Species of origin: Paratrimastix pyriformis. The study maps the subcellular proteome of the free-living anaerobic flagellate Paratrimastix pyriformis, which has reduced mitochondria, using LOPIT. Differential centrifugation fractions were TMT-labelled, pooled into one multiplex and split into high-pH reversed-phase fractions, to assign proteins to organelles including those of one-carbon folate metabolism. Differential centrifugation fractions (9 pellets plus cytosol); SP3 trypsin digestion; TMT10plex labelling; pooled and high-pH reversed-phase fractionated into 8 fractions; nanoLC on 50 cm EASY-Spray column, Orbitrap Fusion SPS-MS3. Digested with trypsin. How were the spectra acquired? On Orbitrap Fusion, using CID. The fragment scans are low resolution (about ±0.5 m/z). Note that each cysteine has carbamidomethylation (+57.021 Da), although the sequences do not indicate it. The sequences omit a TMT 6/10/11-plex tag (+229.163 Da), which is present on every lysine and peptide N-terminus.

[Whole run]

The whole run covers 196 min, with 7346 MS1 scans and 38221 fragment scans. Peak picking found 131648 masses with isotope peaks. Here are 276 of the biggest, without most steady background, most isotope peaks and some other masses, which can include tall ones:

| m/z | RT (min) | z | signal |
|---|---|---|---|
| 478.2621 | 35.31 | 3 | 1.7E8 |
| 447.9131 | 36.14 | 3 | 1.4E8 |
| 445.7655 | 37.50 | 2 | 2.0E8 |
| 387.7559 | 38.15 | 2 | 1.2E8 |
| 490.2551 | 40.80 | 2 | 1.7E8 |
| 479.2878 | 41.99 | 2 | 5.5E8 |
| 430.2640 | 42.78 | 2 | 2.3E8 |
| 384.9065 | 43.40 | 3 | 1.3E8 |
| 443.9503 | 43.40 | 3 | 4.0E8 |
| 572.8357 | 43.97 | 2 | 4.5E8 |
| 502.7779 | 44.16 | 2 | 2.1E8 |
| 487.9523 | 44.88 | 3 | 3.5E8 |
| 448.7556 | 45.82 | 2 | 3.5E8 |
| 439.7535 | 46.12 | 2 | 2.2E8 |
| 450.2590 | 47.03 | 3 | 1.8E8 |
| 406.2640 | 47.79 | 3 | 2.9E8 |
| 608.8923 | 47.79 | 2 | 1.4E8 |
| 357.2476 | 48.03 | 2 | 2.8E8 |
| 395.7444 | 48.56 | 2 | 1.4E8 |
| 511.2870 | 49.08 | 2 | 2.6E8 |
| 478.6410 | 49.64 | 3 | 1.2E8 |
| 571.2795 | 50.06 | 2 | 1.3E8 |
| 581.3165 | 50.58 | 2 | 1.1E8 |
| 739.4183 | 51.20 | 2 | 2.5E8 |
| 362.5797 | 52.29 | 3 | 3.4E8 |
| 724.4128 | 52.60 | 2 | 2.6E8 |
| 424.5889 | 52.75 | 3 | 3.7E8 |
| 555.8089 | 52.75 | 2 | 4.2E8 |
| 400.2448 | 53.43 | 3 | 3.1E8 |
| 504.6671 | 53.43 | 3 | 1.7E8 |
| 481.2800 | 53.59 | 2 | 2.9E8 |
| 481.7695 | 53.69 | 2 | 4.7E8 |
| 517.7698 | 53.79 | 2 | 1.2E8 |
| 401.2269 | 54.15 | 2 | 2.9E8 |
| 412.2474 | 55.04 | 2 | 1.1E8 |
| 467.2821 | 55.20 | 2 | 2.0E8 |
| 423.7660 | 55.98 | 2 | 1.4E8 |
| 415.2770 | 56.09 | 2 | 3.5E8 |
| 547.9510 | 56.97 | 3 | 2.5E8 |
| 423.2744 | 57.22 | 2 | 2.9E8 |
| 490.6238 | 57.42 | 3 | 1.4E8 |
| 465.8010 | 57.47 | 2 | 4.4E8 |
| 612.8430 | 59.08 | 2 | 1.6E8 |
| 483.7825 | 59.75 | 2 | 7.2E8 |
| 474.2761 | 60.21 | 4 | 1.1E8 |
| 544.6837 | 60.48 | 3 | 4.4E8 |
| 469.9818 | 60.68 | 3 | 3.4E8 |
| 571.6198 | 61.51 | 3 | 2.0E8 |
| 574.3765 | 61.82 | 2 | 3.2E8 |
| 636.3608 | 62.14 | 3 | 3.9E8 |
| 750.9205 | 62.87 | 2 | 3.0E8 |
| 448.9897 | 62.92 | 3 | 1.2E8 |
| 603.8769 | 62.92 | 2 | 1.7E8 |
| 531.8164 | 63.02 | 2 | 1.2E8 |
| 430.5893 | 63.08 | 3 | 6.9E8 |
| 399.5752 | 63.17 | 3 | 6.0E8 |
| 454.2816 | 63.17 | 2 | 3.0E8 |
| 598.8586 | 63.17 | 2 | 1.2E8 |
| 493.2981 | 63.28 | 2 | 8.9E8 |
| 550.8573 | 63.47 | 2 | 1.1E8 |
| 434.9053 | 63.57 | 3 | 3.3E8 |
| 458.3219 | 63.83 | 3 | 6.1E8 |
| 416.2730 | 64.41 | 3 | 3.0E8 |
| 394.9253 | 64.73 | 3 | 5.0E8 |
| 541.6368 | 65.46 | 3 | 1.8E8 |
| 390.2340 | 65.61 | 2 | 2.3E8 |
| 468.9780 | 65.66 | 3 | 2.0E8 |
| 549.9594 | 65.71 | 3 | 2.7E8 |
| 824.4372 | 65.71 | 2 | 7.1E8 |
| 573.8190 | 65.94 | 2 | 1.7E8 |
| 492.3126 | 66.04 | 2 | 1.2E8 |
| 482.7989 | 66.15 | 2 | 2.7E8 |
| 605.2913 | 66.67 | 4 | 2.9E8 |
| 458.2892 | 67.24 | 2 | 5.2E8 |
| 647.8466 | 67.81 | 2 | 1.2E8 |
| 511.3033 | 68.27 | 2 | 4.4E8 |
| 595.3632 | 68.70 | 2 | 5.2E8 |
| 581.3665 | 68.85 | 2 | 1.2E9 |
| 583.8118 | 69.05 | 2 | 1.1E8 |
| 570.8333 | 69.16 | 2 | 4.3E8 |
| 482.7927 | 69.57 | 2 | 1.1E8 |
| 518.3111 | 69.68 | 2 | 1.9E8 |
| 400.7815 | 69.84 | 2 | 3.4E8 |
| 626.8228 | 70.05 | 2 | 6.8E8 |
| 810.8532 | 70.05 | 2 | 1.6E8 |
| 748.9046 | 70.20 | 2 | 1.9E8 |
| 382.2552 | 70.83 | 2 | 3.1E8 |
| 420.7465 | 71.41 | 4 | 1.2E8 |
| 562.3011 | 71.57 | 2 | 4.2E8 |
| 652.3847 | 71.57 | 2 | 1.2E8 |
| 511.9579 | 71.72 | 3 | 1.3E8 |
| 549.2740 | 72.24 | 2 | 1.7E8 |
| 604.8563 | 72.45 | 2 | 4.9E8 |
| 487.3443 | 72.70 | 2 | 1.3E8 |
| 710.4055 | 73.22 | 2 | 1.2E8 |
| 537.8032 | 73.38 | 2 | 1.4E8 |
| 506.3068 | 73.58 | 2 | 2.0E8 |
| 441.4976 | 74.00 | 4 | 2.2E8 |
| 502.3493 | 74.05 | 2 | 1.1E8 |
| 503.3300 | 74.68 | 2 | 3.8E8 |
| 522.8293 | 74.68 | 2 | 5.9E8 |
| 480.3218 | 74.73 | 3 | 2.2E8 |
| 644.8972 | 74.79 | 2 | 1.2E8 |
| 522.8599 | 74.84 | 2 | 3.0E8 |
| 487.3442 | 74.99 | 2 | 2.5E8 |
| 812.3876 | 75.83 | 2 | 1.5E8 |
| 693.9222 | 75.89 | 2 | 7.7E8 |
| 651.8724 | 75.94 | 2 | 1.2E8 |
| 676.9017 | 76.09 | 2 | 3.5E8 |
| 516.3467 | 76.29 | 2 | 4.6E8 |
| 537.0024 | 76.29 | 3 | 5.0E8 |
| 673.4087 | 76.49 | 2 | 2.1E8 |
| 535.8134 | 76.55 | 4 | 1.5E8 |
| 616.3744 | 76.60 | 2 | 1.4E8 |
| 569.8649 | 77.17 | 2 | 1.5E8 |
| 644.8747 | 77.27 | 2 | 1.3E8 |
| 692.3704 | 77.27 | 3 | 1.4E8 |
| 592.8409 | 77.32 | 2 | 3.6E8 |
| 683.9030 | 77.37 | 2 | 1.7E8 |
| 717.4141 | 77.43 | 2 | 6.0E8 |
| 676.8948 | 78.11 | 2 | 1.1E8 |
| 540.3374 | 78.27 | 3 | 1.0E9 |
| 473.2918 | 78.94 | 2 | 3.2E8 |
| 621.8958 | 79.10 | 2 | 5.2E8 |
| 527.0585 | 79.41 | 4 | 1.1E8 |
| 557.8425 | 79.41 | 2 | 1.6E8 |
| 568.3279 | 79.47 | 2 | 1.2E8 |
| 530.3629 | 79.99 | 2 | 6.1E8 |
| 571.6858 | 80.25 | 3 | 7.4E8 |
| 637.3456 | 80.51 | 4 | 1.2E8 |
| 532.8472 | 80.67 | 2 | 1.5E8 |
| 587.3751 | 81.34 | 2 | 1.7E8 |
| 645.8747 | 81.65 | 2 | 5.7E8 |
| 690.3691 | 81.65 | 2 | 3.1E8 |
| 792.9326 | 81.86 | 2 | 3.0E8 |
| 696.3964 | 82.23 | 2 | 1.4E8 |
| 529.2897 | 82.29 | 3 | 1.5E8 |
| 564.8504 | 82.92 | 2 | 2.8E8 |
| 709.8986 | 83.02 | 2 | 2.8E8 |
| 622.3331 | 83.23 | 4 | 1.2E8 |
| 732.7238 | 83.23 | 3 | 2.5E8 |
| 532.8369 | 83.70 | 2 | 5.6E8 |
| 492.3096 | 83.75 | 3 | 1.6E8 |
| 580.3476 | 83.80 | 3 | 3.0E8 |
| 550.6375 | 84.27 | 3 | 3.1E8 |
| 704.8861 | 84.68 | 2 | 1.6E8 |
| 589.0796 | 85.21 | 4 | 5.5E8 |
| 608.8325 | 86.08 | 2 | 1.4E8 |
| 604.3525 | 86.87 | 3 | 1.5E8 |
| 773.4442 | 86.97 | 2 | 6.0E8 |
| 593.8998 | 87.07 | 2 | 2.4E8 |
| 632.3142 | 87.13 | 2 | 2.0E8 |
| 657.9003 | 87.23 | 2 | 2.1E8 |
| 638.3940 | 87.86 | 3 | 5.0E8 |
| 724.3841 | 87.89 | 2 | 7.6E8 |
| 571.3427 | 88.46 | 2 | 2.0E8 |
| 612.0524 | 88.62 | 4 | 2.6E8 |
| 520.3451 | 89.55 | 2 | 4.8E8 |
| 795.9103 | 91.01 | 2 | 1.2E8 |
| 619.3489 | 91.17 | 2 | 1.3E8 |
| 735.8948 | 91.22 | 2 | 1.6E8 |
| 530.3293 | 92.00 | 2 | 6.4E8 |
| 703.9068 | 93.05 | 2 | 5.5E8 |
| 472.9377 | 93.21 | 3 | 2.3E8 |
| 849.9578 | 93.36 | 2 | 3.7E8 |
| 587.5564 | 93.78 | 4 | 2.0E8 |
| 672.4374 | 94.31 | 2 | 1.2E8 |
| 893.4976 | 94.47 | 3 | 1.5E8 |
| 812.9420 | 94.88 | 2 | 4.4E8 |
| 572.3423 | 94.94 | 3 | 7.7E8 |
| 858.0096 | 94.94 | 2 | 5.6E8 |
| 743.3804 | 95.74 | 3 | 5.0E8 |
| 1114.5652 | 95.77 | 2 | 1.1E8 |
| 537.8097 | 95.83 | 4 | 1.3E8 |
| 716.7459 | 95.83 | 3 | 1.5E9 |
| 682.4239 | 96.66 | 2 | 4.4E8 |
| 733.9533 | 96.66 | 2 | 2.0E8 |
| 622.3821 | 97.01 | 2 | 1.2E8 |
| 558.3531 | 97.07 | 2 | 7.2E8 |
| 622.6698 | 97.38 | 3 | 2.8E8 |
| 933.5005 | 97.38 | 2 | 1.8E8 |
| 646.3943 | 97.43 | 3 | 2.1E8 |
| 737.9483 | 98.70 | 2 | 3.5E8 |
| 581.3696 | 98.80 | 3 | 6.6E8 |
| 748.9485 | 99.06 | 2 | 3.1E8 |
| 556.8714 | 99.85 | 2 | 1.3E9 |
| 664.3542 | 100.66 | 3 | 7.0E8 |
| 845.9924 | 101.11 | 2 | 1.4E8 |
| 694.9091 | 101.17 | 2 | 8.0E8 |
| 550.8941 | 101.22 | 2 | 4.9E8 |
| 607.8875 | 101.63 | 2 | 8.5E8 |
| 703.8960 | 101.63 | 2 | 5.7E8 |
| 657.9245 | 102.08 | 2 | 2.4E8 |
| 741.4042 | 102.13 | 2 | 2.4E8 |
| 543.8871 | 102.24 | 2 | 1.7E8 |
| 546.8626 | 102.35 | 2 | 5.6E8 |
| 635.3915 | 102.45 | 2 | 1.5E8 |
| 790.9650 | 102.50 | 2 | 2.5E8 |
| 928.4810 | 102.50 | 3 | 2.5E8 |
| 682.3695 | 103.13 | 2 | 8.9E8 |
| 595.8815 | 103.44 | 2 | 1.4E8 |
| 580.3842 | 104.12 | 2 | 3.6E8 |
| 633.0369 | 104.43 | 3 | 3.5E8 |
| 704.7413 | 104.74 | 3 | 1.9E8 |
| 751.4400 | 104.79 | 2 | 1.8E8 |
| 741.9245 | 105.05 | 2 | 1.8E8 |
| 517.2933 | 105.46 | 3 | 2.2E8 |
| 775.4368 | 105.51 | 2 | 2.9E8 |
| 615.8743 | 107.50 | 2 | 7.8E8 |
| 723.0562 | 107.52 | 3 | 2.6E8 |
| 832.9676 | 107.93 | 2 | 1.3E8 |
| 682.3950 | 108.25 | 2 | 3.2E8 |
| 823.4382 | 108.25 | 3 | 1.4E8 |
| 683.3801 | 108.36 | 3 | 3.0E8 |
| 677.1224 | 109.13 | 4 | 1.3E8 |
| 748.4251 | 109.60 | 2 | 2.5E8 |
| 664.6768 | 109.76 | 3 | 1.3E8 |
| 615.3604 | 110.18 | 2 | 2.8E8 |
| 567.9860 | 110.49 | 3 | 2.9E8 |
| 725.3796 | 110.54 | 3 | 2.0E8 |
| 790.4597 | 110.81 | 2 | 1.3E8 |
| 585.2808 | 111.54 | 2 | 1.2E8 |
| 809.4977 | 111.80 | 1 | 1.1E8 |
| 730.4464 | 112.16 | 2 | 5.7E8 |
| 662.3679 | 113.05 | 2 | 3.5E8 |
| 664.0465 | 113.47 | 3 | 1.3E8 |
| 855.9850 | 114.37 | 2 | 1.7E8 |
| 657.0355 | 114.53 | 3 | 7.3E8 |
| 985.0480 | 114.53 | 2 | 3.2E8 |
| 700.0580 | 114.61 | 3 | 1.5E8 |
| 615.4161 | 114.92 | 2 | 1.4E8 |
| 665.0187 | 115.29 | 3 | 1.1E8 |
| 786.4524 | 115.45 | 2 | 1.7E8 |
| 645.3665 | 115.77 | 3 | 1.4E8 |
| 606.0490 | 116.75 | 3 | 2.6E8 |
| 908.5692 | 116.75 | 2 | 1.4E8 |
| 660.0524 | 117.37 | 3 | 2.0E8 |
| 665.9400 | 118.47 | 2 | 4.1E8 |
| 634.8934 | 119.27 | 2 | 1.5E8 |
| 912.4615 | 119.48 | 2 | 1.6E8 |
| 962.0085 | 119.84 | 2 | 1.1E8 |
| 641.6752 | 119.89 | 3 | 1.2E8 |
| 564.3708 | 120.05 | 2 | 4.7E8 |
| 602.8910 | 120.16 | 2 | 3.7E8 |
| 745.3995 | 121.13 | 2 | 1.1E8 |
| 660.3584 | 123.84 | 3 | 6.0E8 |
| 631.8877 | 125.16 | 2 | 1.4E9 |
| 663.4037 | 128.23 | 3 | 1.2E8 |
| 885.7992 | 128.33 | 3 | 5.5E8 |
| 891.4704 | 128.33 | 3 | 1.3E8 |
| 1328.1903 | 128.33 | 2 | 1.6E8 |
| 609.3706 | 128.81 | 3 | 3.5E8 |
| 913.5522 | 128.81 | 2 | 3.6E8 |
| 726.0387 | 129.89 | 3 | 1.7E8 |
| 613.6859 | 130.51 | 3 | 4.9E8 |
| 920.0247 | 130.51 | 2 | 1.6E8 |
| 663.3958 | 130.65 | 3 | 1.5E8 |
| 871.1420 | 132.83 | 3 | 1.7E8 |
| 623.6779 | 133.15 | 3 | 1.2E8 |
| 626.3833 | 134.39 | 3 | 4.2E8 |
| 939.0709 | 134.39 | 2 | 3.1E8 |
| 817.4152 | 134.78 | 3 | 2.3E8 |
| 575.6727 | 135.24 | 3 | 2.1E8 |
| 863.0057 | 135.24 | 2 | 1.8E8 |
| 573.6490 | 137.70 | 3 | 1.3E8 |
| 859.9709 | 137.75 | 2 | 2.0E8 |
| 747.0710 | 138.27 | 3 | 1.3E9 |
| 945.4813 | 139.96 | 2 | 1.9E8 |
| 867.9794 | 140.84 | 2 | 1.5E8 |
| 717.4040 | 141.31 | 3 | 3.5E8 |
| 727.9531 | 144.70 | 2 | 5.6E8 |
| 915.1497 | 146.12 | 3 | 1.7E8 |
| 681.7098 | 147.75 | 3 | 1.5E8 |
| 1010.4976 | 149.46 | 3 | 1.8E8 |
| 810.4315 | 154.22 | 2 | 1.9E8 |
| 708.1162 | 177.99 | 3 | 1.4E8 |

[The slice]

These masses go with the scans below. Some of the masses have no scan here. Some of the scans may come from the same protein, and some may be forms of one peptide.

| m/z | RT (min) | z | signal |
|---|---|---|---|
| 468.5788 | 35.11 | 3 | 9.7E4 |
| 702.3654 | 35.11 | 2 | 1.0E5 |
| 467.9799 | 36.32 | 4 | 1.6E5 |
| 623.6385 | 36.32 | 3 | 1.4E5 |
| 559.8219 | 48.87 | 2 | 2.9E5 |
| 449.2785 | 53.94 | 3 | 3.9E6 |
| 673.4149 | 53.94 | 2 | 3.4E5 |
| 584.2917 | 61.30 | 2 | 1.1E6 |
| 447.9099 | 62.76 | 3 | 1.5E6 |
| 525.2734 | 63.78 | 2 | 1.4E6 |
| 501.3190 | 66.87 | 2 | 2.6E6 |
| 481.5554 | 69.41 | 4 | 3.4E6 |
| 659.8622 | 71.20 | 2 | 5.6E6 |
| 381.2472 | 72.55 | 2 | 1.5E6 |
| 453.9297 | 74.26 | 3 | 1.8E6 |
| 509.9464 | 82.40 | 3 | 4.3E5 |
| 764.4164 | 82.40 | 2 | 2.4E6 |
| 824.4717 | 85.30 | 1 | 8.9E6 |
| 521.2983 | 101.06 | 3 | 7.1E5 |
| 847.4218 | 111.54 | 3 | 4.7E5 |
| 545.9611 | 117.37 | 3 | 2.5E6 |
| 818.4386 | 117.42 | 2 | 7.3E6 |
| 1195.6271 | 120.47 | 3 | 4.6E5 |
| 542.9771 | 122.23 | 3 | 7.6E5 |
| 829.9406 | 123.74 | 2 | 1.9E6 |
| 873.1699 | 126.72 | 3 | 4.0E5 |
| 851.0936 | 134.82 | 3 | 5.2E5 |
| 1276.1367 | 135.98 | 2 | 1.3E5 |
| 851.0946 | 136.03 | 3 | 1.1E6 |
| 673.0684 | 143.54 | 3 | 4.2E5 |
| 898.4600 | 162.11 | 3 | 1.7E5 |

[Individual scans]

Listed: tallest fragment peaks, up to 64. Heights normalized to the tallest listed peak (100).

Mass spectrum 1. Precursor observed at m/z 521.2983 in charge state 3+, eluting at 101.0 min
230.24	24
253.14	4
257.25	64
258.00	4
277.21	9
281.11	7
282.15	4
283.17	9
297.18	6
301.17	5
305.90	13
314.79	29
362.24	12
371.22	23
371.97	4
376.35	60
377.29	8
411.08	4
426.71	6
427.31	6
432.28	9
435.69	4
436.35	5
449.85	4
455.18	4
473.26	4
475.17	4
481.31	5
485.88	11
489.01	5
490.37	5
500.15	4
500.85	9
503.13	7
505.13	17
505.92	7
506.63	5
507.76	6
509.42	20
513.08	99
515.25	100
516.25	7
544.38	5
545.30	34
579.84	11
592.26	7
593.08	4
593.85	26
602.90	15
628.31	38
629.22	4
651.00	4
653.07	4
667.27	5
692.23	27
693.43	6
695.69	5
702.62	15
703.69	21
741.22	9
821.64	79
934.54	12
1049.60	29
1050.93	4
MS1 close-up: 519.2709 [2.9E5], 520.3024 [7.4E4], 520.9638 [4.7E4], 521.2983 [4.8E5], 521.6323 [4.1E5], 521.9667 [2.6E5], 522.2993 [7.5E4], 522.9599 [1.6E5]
Rank 1: MAIFEIDHK
Match confidence: 99%
Runners-up: none close
Assignments: y2(2+) 257.25; y3(2+) 314.79; y4-H2O(2+) 362.24; y4(2+) 371.22; y1 376.35; y1 isotope 377.29; b2 432.28; y5(2+) 435.69; y6(2+) 509.42; y2 513.08; prec-H2O(3+) 515.25; b3 545.30; b8(2+) 593.85; y3 628.31; y3 isotope 629.22; b4 692.23; y4 741.22; b5 821.64; b6 934.54; b7 1049.60

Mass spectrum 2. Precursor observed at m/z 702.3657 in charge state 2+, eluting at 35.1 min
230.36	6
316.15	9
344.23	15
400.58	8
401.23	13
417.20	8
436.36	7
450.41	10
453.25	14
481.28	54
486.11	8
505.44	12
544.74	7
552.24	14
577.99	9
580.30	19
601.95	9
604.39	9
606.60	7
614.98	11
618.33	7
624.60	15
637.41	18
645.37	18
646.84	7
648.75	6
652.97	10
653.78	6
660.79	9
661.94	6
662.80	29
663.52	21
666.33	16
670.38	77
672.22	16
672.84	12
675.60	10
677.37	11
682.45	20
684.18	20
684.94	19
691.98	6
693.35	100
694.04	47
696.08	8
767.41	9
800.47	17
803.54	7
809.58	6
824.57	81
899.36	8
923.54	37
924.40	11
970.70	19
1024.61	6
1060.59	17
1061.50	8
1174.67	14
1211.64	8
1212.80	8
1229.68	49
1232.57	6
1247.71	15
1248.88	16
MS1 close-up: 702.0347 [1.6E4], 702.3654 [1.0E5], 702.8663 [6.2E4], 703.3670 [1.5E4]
Rank 1: NHVGYVASGDR
Match confidence: 99%
Runners-up: none close
Assignments: a1 316.15; b1 344.23; y4-NH3 417.20; b6(2+) 450.41; a2 or y9-H2O(2+) 453.25; b2 481.28; b3 580.30; y6 604.39; b4 637.41; prec-H2O(2+) 693.35; y7 767.41; b5 800.47; y8 824.57; y9 923.54; y9 isotope 924.40; b7 970.70; y10 1060.59; y10 isotope 1061.50; b10-H2O 1211.64; b10 1229.68

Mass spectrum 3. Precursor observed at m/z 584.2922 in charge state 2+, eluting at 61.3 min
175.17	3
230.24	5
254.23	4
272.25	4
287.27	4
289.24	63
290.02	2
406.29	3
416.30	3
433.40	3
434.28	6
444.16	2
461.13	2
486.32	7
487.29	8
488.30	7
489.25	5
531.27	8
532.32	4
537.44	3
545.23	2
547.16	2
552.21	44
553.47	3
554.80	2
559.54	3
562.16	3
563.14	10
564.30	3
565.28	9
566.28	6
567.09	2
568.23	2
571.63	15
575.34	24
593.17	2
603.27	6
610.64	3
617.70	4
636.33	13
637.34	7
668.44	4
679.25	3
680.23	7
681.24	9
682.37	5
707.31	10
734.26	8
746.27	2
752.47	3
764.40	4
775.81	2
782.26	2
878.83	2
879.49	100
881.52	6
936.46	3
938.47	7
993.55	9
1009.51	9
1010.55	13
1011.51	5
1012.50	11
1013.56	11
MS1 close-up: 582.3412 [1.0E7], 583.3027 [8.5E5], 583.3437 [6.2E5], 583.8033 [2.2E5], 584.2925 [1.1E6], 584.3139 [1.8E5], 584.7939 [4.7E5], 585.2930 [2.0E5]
Rank 1: GFMAAGDGGR
Match confidence: 99%
Runners-up: none close
Assignments: y1 175.17; b1 287.27; y3 289.24; a2 406.29; b2-H2O 416.30; b2 434.28; y5-NH3 444.16; y5 461.13; a3 537.44; b3-H2O 547.16; b3 565.28; prec-H2O(2+) 575.34; y7 603.27; b4 636.33; b5 707.31; y8 734.26; b6 764.40; b7 879.49; y9 881.52; b8 936.46; b9 993.55

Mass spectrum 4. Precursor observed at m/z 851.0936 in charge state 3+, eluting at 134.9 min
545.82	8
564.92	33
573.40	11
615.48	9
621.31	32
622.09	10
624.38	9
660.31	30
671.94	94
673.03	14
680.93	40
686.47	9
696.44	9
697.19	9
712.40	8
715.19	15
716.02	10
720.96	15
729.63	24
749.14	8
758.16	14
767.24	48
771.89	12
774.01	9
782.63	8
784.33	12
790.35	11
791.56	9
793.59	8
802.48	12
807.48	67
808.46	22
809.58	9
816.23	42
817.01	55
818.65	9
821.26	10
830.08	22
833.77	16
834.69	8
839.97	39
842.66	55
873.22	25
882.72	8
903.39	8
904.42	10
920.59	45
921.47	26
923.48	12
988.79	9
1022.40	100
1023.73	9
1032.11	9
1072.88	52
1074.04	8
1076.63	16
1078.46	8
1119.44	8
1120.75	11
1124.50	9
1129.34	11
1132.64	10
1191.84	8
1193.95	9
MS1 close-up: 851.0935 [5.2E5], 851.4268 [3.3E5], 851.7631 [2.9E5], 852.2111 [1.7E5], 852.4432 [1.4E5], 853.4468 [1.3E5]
Rank 1: AVEDATN[Deamidated]GMQLDGVIFNGNSLR
Match confidence: 70%
Runners-up: none close
Assignments: y6 660.31; b11-H2O(2+) 671.94; b11(2+) 680.93; b5 715.19; b13(2+) 767.24; y14(2+) 782.63; y7-NH3 790.35; y7 807.48; y7 isotope 808.46; b14(2+) or b6 816.23; b15(2+) 873.22; y8 920.59; y8 isotope 921.47; b18(2+) 1032.11; y10 or y20(2+) 1076.63; b9 1119.44; b20(2+) 1132.64; y11 1191.84

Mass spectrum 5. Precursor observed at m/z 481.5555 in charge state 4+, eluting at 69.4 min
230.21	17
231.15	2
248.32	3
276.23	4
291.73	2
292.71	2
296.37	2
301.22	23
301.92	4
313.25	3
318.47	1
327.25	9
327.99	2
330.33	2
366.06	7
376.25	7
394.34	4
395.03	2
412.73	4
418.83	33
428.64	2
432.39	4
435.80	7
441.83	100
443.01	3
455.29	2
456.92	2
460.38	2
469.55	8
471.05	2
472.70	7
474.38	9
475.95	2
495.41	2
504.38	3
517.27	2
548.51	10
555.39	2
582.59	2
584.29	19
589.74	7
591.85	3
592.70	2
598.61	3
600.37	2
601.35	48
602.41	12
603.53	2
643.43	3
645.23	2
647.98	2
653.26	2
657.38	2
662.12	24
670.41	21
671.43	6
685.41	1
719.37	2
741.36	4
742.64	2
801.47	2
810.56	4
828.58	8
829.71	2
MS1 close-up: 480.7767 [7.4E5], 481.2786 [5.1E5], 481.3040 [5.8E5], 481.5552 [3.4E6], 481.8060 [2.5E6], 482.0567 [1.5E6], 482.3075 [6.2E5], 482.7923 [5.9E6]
Rank 1: VLIDASHKPQK
Match confidence: 95%
Runners-up: none close
Assignments: a1 or y3(2+) 301.22; y1 376.25; y7(3+) 418.83; b8(3+) 441.83; b7-H2O(2+) or b9(3+) 474.38; y2 504.38; y5(2+) 548.51; b3 555.39; y3-NH3 584.29; y6(2+) 591.85; y3 601.35; y3 isotope 602.41; b8(2+) 662.12; b4 670.41; b4 isotope 671.43; b6 828.58; b6 isotope 829.71

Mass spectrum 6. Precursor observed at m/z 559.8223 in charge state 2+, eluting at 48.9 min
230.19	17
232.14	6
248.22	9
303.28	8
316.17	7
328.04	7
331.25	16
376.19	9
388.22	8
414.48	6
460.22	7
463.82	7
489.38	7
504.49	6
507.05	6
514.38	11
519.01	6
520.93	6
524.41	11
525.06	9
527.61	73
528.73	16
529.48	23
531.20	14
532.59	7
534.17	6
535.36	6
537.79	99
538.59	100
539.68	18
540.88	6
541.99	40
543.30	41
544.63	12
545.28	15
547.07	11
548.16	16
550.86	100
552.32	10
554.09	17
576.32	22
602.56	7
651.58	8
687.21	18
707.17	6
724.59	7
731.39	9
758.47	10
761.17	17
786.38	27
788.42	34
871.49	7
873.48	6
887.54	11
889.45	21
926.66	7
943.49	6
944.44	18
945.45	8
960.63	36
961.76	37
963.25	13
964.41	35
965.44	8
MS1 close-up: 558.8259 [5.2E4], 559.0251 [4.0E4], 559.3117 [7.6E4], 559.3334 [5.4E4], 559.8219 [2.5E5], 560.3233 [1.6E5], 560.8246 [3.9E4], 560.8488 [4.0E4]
Rank 1: TTGSPLTGR
Match confidence: 99%
Runners-up: none close
Assignments: y2 232.14; a1 303.28; b1 331.25; b3 489.38; y5 543.30; prec-H2O(2+) 550.86; b4 576.32; y7 687.21; a6 758.47; b6 786.38; y8 788.42; b7 887.54; b8-H2O 926.66; b8 944.44; b8 isotope 945.45

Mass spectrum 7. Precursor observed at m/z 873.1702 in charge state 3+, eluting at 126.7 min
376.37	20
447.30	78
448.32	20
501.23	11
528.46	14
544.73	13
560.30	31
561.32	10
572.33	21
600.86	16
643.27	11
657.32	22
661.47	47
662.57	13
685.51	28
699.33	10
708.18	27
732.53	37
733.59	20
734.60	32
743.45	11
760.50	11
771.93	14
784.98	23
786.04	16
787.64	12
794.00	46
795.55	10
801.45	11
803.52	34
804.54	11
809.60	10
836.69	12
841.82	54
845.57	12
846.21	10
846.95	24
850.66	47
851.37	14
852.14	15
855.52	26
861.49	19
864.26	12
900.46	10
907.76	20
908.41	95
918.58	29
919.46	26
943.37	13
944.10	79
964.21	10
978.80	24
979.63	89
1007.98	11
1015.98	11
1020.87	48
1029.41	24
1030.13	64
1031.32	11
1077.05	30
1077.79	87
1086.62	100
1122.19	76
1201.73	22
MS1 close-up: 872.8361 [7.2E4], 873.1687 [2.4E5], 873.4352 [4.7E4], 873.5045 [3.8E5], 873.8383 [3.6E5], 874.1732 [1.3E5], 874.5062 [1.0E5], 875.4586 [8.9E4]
Rank 1: RQEGTATNLLTATLDAATIAK
Match confidence: 99%
Runners-up: none close
Assignments: y1 376.37; y2 447.30; y2 isotope 448.32; y3 560.30; y3 isotope 561.32; b9(2+) 600.86; b10(2+) 657.32; y4 661.47; y4 isotope 662.57; b11(2+) 708.18; y5 732.53; y5 isotope 733.59; b12-H2O(2+) 734.60; b12(2+) 743.45; b13-H2O(2+) 784.98; b13(2+) 794.00; b5 801.45; y6 803.52; y6 isotope 804.54; b14(2+) 850.66; b15(2+) 908.41; y7 918.58; b19-H2O(2+) 1077.05

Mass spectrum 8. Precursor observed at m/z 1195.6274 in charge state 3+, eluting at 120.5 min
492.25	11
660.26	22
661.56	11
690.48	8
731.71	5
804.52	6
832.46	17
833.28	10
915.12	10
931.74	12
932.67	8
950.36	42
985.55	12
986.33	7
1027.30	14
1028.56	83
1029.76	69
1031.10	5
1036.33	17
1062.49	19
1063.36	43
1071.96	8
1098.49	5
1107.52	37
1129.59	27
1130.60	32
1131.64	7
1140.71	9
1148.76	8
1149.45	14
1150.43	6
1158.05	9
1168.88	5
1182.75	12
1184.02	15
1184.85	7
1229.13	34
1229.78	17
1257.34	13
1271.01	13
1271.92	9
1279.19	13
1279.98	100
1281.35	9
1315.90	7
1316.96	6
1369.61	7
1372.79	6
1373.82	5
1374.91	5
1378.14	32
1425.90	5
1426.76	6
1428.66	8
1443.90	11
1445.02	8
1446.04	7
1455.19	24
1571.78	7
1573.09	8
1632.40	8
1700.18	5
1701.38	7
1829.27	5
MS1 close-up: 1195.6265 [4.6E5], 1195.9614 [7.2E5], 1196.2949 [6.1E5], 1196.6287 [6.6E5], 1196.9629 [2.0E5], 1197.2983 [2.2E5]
Rank 1: ELAFLQQQQQQQQAATAATAATPVTAPAPAPAH
Match confidence: 90%
Runners-up: none close
Assignments: y5 492.25; y7 660.26; b4 690.48; y9 832.46; y9 isotope 833.28; b6 or y10 931.74; b14(2+) 950.36; b15(2+) 985.55; b16-H2O(2+) 1027.30; y11 1028.56; b16(2+) 1036.33; b17-H2O(2+) or y23-H2O(2+) 1062.49; b18(2+) 1107.52; y12 1129.59; b19-H2O(2+) 1148.76; b19(2+) 1158.05; y13-H2O 1182.75; b21(2+) 1229.13; b22(2+) 1279.19; b9 1315.90; b9 isotope 1316.96; y15 1372.79; y15 isotope 1373.82; y16 or b10 1443.90; b11 1571.78

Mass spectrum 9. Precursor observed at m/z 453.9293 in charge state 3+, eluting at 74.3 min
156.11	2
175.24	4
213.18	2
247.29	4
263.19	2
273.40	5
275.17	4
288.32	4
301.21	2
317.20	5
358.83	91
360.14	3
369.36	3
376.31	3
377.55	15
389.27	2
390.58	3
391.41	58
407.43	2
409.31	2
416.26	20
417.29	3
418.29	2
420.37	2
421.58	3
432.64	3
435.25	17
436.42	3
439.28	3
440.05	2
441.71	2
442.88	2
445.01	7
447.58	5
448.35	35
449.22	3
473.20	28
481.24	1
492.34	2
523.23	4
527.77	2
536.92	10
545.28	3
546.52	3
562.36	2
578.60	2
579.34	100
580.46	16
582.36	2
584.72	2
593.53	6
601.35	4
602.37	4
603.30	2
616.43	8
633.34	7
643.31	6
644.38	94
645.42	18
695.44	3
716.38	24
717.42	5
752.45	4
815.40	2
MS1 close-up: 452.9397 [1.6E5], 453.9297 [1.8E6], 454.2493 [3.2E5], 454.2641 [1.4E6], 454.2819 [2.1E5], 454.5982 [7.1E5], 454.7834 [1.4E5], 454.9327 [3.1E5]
Rank 1: FAPVHYQLR
Match confidence: 99%
Runners-up: none close
Assignments: y1 175.24; y2 288.32; y5(2+) 358.83; b5(2+) 391.41; y3 416.26; y3 isotope 417.29; a2 420.37; b6(2+) 473.20; b7(2+) 536.92; b3 545.28; y4 579.34; y4 isotope 580.46; b8(2+) 593.53; a4 616.43; b4 644.38; b4 isotope 645.42; y5 716.38; y5 isotope 717.42

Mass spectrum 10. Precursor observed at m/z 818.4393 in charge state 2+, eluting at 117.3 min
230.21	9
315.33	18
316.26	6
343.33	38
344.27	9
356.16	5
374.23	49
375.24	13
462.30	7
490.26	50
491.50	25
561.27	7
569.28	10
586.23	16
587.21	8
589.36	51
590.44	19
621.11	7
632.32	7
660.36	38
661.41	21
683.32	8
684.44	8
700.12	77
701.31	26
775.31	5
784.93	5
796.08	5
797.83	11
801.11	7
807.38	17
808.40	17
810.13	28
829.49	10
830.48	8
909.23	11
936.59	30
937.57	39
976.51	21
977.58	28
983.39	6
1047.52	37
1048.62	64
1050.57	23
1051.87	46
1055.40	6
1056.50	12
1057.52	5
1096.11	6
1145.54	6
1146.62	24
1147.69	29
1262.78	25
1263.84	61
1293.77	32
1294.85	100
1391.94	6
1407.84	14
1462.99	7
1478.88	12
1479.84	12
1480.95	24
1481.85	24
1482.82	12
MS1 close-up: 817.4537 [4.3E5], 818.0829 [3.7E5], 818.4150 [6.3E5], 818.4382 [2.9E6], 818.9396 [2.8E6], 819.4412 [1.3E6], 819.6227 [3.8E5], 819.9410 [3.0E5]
Rank 1: IFVAFENPDQAR
Match confidence: 99%
Runners-up: none close
Assignments: a1 315.33; b1 343.33; y3-H2O 356.16; y3 374.23; y3 isotope 375.24; a2 462.30; b2 490.26; y5-NH3 569.28; y5 586.23; y5 isotope 587.21; b3 589.36; b3 isotope 590.44; a4 632.32; b4 660.36; b4 isotope 661.41; y6-NH3 683.32; y7 829.49; b6 936.59; y8 976.51; y9 1047.52; b7 1050.57; y10 1146.62; b8 1147.69; b9 1262.78; y11 1293.77

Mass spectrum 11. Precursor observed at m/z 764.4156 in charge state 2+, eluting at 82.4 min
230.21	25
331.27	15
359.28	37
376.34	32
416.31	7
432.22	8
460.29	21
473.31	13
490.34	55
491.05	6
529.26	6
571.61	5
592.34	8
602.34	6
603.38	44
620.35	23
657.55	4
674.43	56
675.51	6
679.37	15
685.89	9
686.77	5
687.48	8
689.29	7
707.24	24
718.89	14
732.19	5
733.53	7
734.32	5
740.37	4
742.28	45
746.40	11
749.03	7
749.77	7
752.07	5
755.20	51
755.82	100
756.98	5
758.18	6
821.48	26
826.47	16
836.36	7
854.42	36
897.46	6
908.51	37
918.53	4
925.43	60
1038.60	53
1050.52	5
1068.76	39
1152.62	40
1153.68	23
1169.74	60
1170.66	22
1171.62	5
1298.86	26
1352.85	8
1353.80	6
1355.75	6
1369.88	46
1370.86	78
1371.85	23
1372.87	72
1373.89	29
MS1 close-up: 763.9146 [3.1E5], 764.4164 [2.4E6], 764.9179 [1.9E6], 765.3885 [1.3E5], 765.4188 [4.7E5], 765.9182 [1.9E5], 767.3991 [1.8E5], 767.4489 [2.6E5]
Rank 1: ETCSFALNK
Match confidence: 99%
Runners-up: none close
Assignments: a1 331.27; b1 359.28; y1 376.34; a2 432.22; b2 460.29; y2-NH3 473.31; y2 490.34; a3 592.34; b3-H2O 602.34; y3 603.38; b3 620.35; y4-NH3 657.55; y4 674.43; y4 isotope 675.51; a4 679.37; b4-H2O 689.29; b4 707.24; prec-H2O(2+) 755.82; y5 821.48; a5 826.47; b5-H2O 836.36; b5 854.42; a6 897.46; y6 908.51; b6 925.43; b7 1038.60; y7-H2O 1050.52; y7 1068.76; b8 1152.62; b8 isotope 1153.68; y8 1169.74; y8 isotope 1170.66

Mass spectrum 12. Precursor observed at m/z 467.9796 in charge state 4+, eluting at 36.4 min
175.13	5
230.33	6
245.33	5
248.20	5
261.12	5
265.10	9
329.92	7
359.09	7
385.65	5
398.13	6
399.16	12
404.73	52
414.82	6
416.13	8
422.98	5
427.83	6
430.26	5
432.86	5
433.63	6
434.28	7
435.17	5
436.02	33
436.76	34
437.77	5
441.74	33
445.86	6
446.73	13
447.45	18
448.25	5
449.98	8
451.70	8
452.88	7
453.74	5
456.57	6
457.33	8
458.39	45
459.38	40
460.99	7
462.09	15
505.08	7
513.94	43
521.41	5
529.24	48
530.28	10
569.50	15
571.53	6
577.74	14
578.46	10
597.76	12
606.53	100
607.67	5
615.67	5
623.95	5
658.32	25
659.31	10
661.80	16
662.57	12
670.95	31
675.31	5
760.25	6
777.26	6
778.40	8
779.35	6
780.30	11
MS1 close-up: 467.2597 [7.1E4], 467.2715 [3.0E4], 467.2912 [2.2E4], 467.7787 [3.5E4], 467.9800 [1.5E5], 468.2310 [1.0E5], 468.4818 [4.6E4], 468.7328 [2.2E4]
Rank 1: EVAEGQCAHHFQAR
Match confidence: 99%
Runners-up: none close
Assignments: y1 175.13; b1 359.09; y10(3+) 404.73; a2 430.26; b2 458.39; y8(2+) 513.94; b3 529.24; b3 isotope 530.28; y9(2+) 577.74; y10(2+) or b9(2+) 606.53; y5 or b4 658.32; y11-H2O(2+) 661.80; y11(2+) 670.95

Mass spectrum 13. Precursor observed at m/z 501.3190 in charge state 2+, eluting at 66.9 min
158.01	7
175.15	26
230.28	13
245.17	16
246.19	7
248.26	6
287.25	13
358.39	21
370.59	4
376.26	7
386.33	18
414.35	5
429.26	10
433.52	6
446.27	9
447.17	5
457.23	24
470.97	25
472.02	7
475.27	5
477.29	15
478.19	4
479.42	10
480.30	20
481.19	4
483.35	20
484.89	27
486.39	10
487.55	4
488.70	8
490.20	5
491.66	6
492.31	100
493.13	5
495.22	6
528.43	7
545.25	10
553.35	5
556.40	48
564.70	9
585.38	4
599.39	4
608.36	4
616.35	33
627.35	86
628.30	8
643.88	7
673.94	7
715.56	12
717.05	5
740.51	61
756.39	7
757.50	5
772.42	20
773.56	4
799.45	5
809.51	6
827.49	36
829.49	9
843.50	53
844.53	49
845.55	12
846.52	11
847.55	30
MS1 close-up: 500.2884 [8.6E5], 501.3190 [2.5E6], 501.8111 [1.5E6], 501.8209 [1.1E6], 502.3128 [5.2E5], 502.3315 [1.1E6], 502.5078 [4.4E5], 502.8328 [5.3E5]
Rank 1: GVAVALSR
Match confidence: 99%
Runners-up: none close
Assignments: y1 175.15; y2-NH3 245.17; b1 287.25; y7(2+) or a2 358.39; b2 386.33; a3 or y4-NH3 429.26; y4 446.27; b3 457.23; prec-H2O(2+) 492.31; y5 545.25; b4 556.40; y6 616.35; b5 627.35; b5 isotope 628.30; y7 715.56; b6 740.51; b7-H2O 809.51; b7 827.49

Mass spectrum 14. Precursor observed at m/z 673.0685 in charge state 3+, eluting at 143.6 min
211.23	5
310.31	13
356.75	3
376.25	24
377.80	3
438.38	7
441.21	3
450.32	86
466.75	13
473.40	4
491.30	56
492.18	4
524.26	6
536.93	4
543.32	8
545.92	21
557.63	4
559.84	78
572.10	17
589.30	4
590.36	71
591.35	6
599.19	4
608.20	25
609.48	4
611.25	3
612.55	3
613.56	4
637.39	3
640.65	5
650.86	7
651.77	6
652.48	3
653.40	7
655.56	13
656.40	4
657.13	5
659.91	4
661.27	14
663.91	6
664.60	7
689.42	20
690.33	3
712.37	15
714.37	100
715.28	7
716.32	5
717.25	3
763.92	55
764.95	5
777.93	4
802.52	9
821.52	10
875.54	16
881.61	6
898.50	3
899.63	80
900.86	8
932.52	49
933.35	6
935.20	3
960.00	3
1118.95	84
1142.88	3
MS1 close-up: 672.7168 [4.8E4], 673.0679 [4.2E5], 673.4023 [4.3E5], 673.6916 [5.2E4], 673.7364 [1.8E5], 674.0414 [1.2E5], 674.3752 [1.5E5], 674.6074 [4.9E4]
Rank 1: GVVQVYGWPLVVDK
Match confidence: 99%
Runners-up: none close
Assignments: y1 376.25; y6(2+) 450.32; b7(2+) 466.75; y2 491.30; y2 isotope 492.18; y7(2+) 543.32; b8(2+) 559.84; y8(2+) 572.10; y3 590.36; y3 isotope 591.35; b9(2+) 608.20; y9(2+) 653.40; y4 689.42; y4 isotope 690.33; b5 712.37; b11(2+) 714.37; b12(2+) 763.92; y5 802.52; b13(2+) 821.52; b6 875.54; y6-H2O 881.61; y6 899.63; b7 932.52; b7 isotope 933.35

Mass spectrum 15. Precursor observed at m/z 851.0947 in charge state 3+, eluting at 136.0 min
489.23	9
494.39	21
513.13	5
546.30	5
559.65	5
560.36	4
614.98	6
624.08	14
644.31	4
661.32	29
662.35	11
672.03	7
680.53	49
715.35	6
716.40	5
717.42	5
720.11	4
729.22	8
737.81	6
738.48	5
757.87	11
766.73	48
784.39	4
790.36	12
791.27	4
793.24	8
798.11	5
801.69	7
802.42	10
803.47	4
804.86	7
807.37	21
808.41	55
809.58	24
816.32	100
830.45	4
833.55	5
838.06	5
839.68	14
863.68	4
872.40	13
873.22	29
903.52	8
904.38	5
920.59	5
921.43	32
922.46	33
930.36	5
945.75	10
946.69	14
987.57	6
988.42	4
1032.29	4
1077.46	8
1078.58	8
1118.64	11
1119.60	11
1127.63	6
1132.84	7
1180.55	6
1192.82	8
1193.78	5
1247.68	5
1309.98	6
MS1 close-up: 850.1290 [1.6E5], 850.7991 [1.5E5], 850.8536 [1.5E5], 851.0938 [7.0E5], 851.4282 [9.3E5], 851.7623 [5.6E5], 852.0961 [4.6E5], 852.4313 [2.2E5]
Rank 1: AVEDATNGMQLDGVIFN[Deamidated]GNSLR
Match confidence: 95%
Runners-up: none close
Assignments: y4 489.23; b8(2+) 494.39; y5 546.30; y6 661.32; y6 isotope 662.35; b11(2+) 680.53; b5 715.35; y13(2+) 717.42; b12(2+) 737.81; b13(2+) 766.73; y7-H2O 790.36; y7-H2O isotope 791.27; y15-H2O(2+) 802.42; b14-H2O(2+) or b14-NH3(2+) 807.37; y7 808.41; y7 isotope 809.58; b6 or b14(2+) 816.32; b15(2+) 872.40; y8-H2O 903.52; y8-H2O isotope 904.38; y8 921.43; b8 987.57; b8 isotope 988.42; y10 1077.46; b9 1118.64

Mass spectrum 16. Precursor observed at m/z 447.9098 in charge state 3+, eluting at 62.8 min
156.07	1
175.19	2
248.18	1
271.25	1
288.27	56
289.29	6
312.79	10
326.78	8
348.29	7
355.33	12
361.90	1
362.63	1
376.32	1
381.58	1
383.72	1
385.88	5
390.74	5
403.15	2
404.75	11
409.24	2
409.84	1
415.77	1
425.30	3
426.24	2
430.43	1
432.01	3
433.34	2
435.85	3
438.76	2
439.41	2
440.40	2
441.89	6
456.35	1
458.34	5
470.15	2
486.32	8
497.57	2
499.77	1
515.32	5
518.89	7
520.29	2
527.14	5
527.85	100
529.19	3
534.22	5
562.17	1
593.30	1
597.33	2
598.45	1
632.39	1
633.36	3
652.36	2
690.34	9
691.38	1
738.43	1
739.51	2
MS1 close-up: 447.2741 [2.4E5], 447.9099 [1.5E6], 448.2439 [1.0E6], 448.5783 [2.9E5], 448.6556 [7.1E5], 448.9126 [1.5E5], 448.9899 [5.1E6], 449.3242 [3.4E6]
Rank 1: VEGHGVMDLR
Match confidence: 99%
Runners-up: none close
Assignments: y2 288.27; b4(2+) 326.78; b5(2+) 355.33; y3 403.15; b6(2+) 404.75; b2 458.34; b3 515.32; b8(2+) 527.85; y4 534.22; y5 633.36; b4 652.36; y6 690.34

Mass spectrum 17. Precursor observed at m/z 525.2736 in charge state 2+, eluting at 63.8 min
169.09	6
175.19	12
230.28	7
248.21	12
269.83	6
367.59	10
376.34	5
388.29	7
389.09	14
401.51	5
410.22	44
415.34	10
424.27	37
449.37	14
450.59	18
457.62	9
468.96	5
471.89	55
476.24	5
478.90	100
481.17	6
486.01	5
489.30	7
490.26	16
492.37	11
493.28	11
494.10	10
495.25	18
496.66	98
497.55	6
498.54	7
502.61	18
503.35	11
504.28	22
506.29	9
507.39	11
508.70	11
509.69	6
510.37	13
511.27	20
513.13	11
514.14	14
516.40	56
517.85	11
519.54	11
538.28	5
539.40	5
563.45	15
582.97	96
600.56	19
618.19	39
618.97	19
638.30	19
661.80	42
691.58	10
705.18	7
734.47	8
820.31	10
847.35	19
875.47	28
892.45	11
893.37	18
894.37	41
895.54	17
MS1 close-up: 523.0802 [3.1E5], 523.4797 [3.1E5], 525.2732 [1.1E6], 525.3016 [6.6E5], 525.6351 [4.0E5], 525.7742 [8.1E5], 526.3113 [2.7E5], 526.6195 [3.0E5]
Rank 1: unknown

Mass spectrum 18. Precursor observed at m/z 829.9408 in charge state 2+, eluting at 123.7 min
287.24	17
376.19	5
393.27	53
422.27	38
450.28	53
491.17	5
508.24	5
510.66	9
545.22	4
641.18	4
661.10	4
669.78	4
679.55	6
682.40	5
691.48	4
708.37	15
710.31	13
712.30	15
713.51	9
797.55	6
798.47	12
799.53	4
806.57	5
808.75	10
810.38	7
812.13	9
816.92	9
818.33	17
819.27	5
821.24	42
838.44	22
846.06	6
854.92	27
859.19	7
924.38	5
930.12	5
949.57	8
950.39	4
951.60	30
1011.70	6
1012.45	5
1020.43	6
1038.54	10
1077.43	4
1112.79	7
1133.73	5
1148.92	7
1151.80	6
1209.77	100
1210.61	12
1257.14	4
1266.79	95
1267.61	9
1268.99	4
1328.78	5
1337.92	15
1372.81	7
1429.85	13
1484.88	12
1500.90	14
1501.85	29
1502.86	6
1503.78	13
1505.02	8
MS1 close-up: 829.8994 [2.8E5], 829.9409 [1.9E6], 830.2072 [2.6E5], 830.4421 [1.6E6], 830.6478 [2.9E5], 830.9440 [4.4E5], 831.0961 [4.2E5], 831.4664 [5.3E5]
Rank 1: GYPYQISLDAFR
Match confidence: 99%
Runners-up: none close
Assignments: b1 287.24; y3-NH3 376.19; y3 393.27; a2 422.27; b2 450.28; y4-NH3 491.17; y4 508.24; a4 682.40; y6-NH3 691.48; y6 708.37; b4 710.31; a5 810.38; prec-H2O(2+) 821.24; b5 838.44; y8 949.57; y8 isotope 950.39; b6 951.60; b7-H2O 1020.43; b7 1038.54; y9 1112.79; b8-H2O 1133.73; b8 1151.80; y10 1209.77; y10 isotope 1210.61; b9 1266.79; b9 isotope 1267.61; b10 1337.92; y11 1372.81; b11 1484.88

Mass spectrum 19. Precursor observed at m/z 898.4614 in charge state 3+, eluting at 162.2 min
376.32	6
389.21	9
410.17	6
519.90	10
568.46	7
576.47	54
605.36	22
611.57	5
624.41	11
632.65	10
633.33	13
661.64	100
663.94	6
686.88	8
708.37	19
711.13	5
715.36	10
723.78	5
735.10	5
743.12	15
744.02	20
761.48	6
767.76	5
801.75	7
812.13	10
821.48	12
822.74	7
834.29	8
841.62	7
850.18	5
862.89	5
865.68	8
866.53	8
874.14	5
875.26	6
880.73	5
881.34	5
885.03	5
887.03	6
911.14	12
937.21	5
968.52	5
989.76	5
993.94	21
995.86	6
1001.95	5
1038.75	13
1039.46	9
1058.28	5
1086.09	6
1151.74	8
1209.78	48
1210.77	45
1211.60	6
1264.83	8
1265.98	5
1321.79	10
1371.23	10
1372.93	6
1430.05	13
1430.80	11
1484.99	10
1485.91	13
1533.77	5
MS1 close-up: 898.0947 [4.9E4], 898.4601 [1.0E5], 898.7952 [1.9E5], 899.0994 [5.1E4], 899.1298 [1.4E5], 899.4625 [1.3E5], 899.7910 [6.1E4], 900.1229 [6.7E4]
Relative to scan 18, the neutral mass is about 1034.50 Da heavier. Shared peaks include that scan's y6, y10 and y11. Shifted by that mass: that scan's b1 to 1321.79 (b10 here), b2 to 1484.99 (b11 here).
Rank 1: NFSNSMQILGYPYQISLDAFR
Match confidence: 90%
Runners-up: none close
Assignments: y3-NH3 376.32; b7(2+) 519.90; b8(2+) 576.47; y10(2+) 605.36; b10(2+) 661.64; y11(2+) 686.88; y6 708.37; y12(2+) 715.36; b11(2+) 743.12; b5-H2O 761.48; y7 821.48; b14(2+) 937.21; b15(2+) 993.94; y17(2+) 1001.95; b7 1038.75; b8 1151.74; y10 1209.78; y10 isotope 1210.77; b9 1264.83; b9 isotope 1265.98; b10 1321.79; y11 1372.93; y12 1430.05; b11 1484.99

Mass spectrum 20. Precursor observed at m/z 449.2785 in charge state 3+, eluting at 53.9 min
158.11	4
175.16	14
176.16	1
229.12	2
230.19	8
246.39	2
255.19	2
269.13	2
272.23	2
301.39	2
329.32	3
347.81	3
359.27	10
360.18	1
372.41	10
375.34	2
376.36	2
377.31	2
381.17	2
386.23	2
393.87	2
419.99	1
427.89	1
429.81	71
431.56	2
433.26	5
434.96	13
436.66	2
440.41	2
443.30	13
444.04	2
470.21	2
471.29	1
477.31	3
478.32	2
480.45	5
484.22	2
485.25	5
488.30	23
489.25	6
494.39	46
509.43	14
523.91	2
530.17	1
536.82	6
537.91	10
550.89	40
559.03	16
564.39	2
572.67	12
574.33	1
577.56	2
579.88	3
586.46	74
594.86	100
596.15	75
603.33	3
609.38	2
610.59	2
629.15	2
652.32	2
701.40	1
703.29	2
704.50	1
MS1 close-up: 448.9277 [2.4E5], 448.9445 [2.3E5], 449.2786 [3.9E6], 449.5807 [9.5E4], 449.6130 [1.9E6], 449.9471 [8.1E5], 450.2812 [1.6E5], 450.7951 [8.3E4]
Rank 1: VGKDELAR
Match confidence: 99%
Runners-up: none close
Assignments: y1-NH3 158.11; y1 175.16; y2-NH3 229.12; b1 329.32; y3 359.27; y3 isotope 360.18; b3(2+) 372.41; b2 386.23; b4(2+) 429.81; prec-H2O(3+) 443.30; y4 488.30; y4 isotope 489.25; b5(2+) 494.39; y7(2+) 509.43; b6(2+) 550.89; b7(2+) 586.46; y5 603.33

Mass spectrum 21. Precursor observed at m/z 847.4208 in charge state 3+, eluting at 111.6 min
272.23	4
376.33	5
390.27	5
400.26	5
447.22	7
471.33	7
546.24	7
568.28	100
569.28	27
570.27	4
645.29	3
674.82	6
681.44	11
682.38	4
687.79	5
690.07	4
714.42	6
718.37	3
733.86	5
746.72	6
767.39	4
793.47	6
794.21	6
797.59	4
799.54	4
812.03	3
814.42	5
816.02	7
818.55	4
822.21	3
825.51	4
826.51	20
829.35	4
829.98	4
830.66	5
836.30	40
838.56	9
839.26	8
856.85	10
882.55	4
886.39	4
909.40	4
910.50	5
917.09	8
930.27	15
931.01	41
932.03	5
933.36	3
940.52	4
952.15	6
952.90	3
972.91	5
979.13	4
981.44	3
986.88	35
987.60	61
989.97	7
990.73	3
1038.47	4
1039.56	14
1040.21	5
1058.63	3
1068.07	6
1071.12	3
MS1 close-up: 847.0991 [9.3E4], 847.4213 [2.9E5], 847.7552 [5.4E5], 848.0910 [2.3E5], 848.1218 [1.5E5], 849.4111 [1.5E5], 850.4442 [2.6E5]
Rank 1: GLAGPAAAAEEEDEDGFIPAQPR
Match confidence: 90%
Runners-up: none close
Assignments: y2 272.23; y5 568.28; y5 isotope 569.28; y6 681.44; y6 isotope 682.38; b7 767.39; b8 838.56; b16(2+) 856.85; b17(2+) 930.27; b18(2+) 986.88

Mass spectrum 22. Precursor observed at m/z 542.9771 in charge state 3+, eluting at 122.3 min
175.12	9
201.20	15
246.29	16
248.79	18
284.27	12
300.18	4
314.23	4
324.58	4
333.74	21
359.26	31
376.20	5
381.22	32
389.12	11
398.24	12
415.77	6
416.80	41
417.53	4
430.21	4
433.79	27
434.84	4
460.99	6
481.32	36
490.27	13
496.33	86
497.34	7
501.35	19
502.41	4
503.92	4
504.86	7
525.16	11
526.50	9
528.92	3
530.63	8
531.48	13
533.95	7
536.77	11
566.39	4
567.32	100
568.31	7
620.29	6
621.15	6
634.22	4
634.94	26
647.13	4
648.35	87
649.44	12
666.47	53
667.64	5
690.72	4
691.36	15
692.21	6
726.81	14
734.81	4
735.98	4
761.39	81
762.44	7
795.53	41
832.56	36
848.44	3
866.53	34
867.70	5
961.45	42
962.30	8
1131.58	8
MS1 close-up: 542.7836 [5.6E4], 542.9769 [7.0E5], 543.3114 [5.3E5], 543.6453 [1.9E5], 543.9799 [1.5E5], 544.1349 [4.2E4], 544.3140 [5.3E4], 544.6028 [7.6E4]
Rank 1: AEAFLAEVAHIAR
Match confidence: 99%
Runners-up: none close
Assignments: y1 175.12; y2 246.29; y4(2+) 248.79; y5(2+) 284.27; y6(2+) 333.74; y3 359.26; b5(2+) 381.22; y7(2+) 398.24; b6(2+) 416.80; b2 430.21; y8(2+) 433.79; b7(2+) 481.32; y9(2+) 490.27; y4 496.33; y4 isotope 497.34; b3 501.35; b3 isotope 502.41; b8(2+) 530.63; b9(2+) 566.39; y5 567.32; y5 isotope 568.31; b10(2+) 634.94; b4 648.35; b4 isotope 649.44; y6 666.47; y6 isotope 667.64; b11(2+) 691.36; b12(2+) 726.81; b5 761.39; b5 isotope 762.44; y7 795.53; b6 832.56; y8 866.53; y8 isotope 867.70; b7 961.45; b7 isotope 962.30; b9 1131.58

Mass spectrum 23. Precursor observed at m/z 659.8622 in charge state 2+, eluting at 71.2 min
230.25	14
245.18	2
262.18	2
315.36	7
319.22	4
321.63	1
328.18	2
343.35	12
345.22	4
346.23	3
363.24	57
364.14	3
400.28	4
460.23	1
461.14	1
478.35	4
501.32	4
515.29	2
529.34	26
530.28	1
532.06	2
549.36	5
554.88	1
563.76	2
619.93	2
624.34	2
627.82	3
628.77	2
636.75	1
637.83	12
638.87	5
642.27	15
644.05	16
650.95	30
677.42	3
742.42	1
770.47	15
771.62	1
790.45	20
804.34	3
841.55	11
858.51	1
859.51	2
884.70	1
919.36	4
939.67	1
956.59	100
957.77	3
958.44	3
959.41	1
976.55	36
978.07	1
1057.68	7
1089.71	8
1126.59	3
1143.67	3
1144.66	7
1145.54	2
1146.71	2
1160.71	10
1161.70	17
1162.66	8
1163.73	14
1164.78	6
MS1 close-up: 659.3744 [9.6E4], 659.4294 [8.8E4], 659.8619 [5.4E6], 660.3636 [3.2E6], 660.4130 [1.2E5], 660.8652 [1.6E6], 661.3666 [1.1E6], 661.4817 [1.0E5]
Rank 1: IGELQADTSR
Match confidence: 99%
Runners-up: none close
Assignments: y2 262.18; a1 315.36; b1 343.35; y3-H2O 345.22; y3 363.24; y3 isotope 364.14; b2 400.28; y4 478.35; a3 501.32; b3 529.34; b3 isotope 530.28; y5 549.36; b4-H2O 624.34; b4 642.27; prec-H2O(2+) 650.95; y6 677.42; b5 770.47; b5 isotope 771.62; y7 790.45; b6 841.55; y8 919.36; b7 956.59; b7 isotope 957.77; y9-H2O 958.44; y9 976.55; b8 1057.68; b9-H2O 1126.59; b9 1144.66; b9 isotope 1145.54

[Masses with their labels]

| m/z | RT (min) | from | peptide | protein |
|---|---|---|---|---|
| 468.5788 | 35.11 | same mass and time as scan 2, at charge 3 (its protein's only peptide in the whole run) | NHVGYVASGDR | Uncharacterized protein (A0ABQ8U8Q1) (rests on one peptide) |
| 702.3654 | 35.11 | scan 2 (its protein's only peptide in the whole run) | NHVGYVASGDR | Uncharacterized protein (A0ABQ8U8Q1) (rests on one peptide) |
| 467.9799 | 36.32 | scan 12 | EVAEGQCAHHFQAR | Flagellar associated protein (A0ABQ8UMR4) |
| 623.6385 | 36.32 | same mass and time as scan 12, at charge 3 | EVAEGQCAHHFQAR | Flagellar associated protein (A0ABQ8UMR4) |
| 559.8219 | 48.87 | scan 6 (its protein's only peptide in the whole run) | TTGSPLTGR | Extracellular matrix protein A (A0ABQ8U787) (rests on one peptide) |
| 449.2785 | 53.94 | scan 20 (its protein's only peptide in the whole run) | VGKDELAR | IST1 (A0ABQ8UMU4) (rests on one peptide) |
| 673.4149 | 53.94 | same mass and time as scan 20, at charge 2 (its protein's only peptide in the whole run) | VGKDELAR | IST1 (A0ABQ8UMU4) (rests on one peptide) |
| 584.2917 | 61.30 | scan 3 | GFMAAGDGGR | Flagellar associated protein (A0ABQ8UMR4) |
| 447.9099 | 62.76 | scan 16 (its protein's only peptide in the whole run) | VEGHGVMDLR | Uncharacterized protein (A0ABQ8U842) (rests on one peptide) |
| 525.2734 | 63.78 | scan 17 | unlabelled | - |
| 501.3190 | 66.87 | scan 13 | GVAVALSR | Uncharacterized protein (A0ABQ8ULW4) |
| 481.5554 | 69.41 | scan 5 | VLIDASHKPQK | Clusterin-associated protein 1 (A0ABQ8UN78) |
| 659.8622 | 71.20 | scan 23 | IGELQADTSR | Clusterin-associated protein 1 (A0ABQ8UN78) |
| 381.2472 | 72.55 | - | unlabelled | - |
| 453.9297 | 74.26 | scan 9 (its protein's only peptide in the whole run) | FAPVHYQLR | Transmembrane protein 230 (A0ABQ8UT19) (rests on one peptide) |
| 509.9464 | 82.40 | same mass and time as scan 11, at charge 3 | ETCSFALNK | Clusterin-associated protein 1 (A0ABQ8UN78) |
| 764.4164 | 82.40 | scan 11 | ETCSFALNK | Clusterin-associated protein 1 (A0ABQ8UN78) |
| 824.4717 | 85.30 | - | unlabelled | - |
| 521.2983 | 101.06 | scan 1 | MAIFEIDHK | Flagellar associated protein (A0ABQ8UMR4) |
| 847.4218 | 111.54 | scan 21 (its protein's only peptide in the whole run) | GLAGPAAAAEEEDEDGFIPAQPR | Heatr6 protein (A0ABQ8UNM1) (rests on one peptide) |
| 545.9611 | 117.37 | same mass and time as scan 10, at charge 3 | IFVAFENPDQAR | Splicing factor U2AF 50 kDa subunit (A0ABQ8UD87) |
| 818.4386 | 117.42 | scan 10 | IFVAFENPDQAR | Splicing factor U2AF 50 kDa subunit (A0ABQ8UD87) |
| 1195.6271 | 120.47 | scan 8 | ELAFLQQQQQQQQAATAATAATPVTAPAPAPAH | ethanolamine-phosphate cytidylyltransferase (A0ABQ8URJ4) |
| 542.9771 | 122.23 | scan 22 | AEAFLAEVAHIAR | Uncharacterized protein (A0ABQ8ULW4) |
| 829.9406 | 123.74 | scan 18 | GYPYQISLDAFR | Clusterin-associated protein 1 (A0ABQ8UN78) |
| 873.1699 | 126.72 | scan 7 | RQEGTATNLLTATLDAATIAK | Splicing factor U2AF 50 kDa subunit (A0ABQ8UD87) |
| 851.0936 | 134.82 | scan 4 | AVEDATN[Deamidated]GMQLDGVIFNGNSLR (uncertain) | Splicing factor U2AF 50 kDa subunit (A0ABQ8UD87), if the peptide is right |
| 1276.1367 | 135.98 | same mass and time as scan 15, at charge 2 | AVEDATNGMQLDGVIFN[Deamidated]GNSLR | Splicing factor U2AF 50 kDa subunit (A0ABQ8UD87) |
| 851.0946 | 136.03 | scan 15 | AVEDATNGMQLDGVIFN[Deamidated]GNSLR | Splicing factor U2AF 50 kDa subunit (A0ABQ8UD87) |
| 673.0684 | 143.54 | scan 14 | GVVQVYGWPLVVDK | Flagellar associated protein (A0ABQ8UMR4) |
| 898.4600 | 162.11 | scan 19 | NFSNSMQILGYPYQISLDAFR | Clusterin-associated protein 1 (A0ABQ8UN78) |

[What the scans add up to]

- Scans 1, 3, 12 and 14: 4 peptides of Flagellar associated protein (PAPYR_4314, A0ABQ8UMR4). These scans cover residues 287-305, 565-578 and 600-613 of its 657 residues.
- Scans 5, 11, 18, 19 and 23: 5 peptides of Clusterin-associated protein 1 (PAPYR_6152, A0ABQ8UN78). These scans cover residues 8-28, 69-77, 104-114 and 181-190 of its 438 residues.
- Scans 7, 10 and 15: 3 peptides of Splicing factor U2AF 50 kDa subunit (PAPYR_10408, A0ABQ8UD87). These scans cover residues 294-315, 537-557 and 657-668 of its 701 residues. Scan 4 may belong here too.
- Scans 13 and 22: 2 peptides of Uncharacterized protein (PAPYR_3552, A0ABQ8ULW4). These scans cover residues 344-356 and 552-559 of its 683 residues.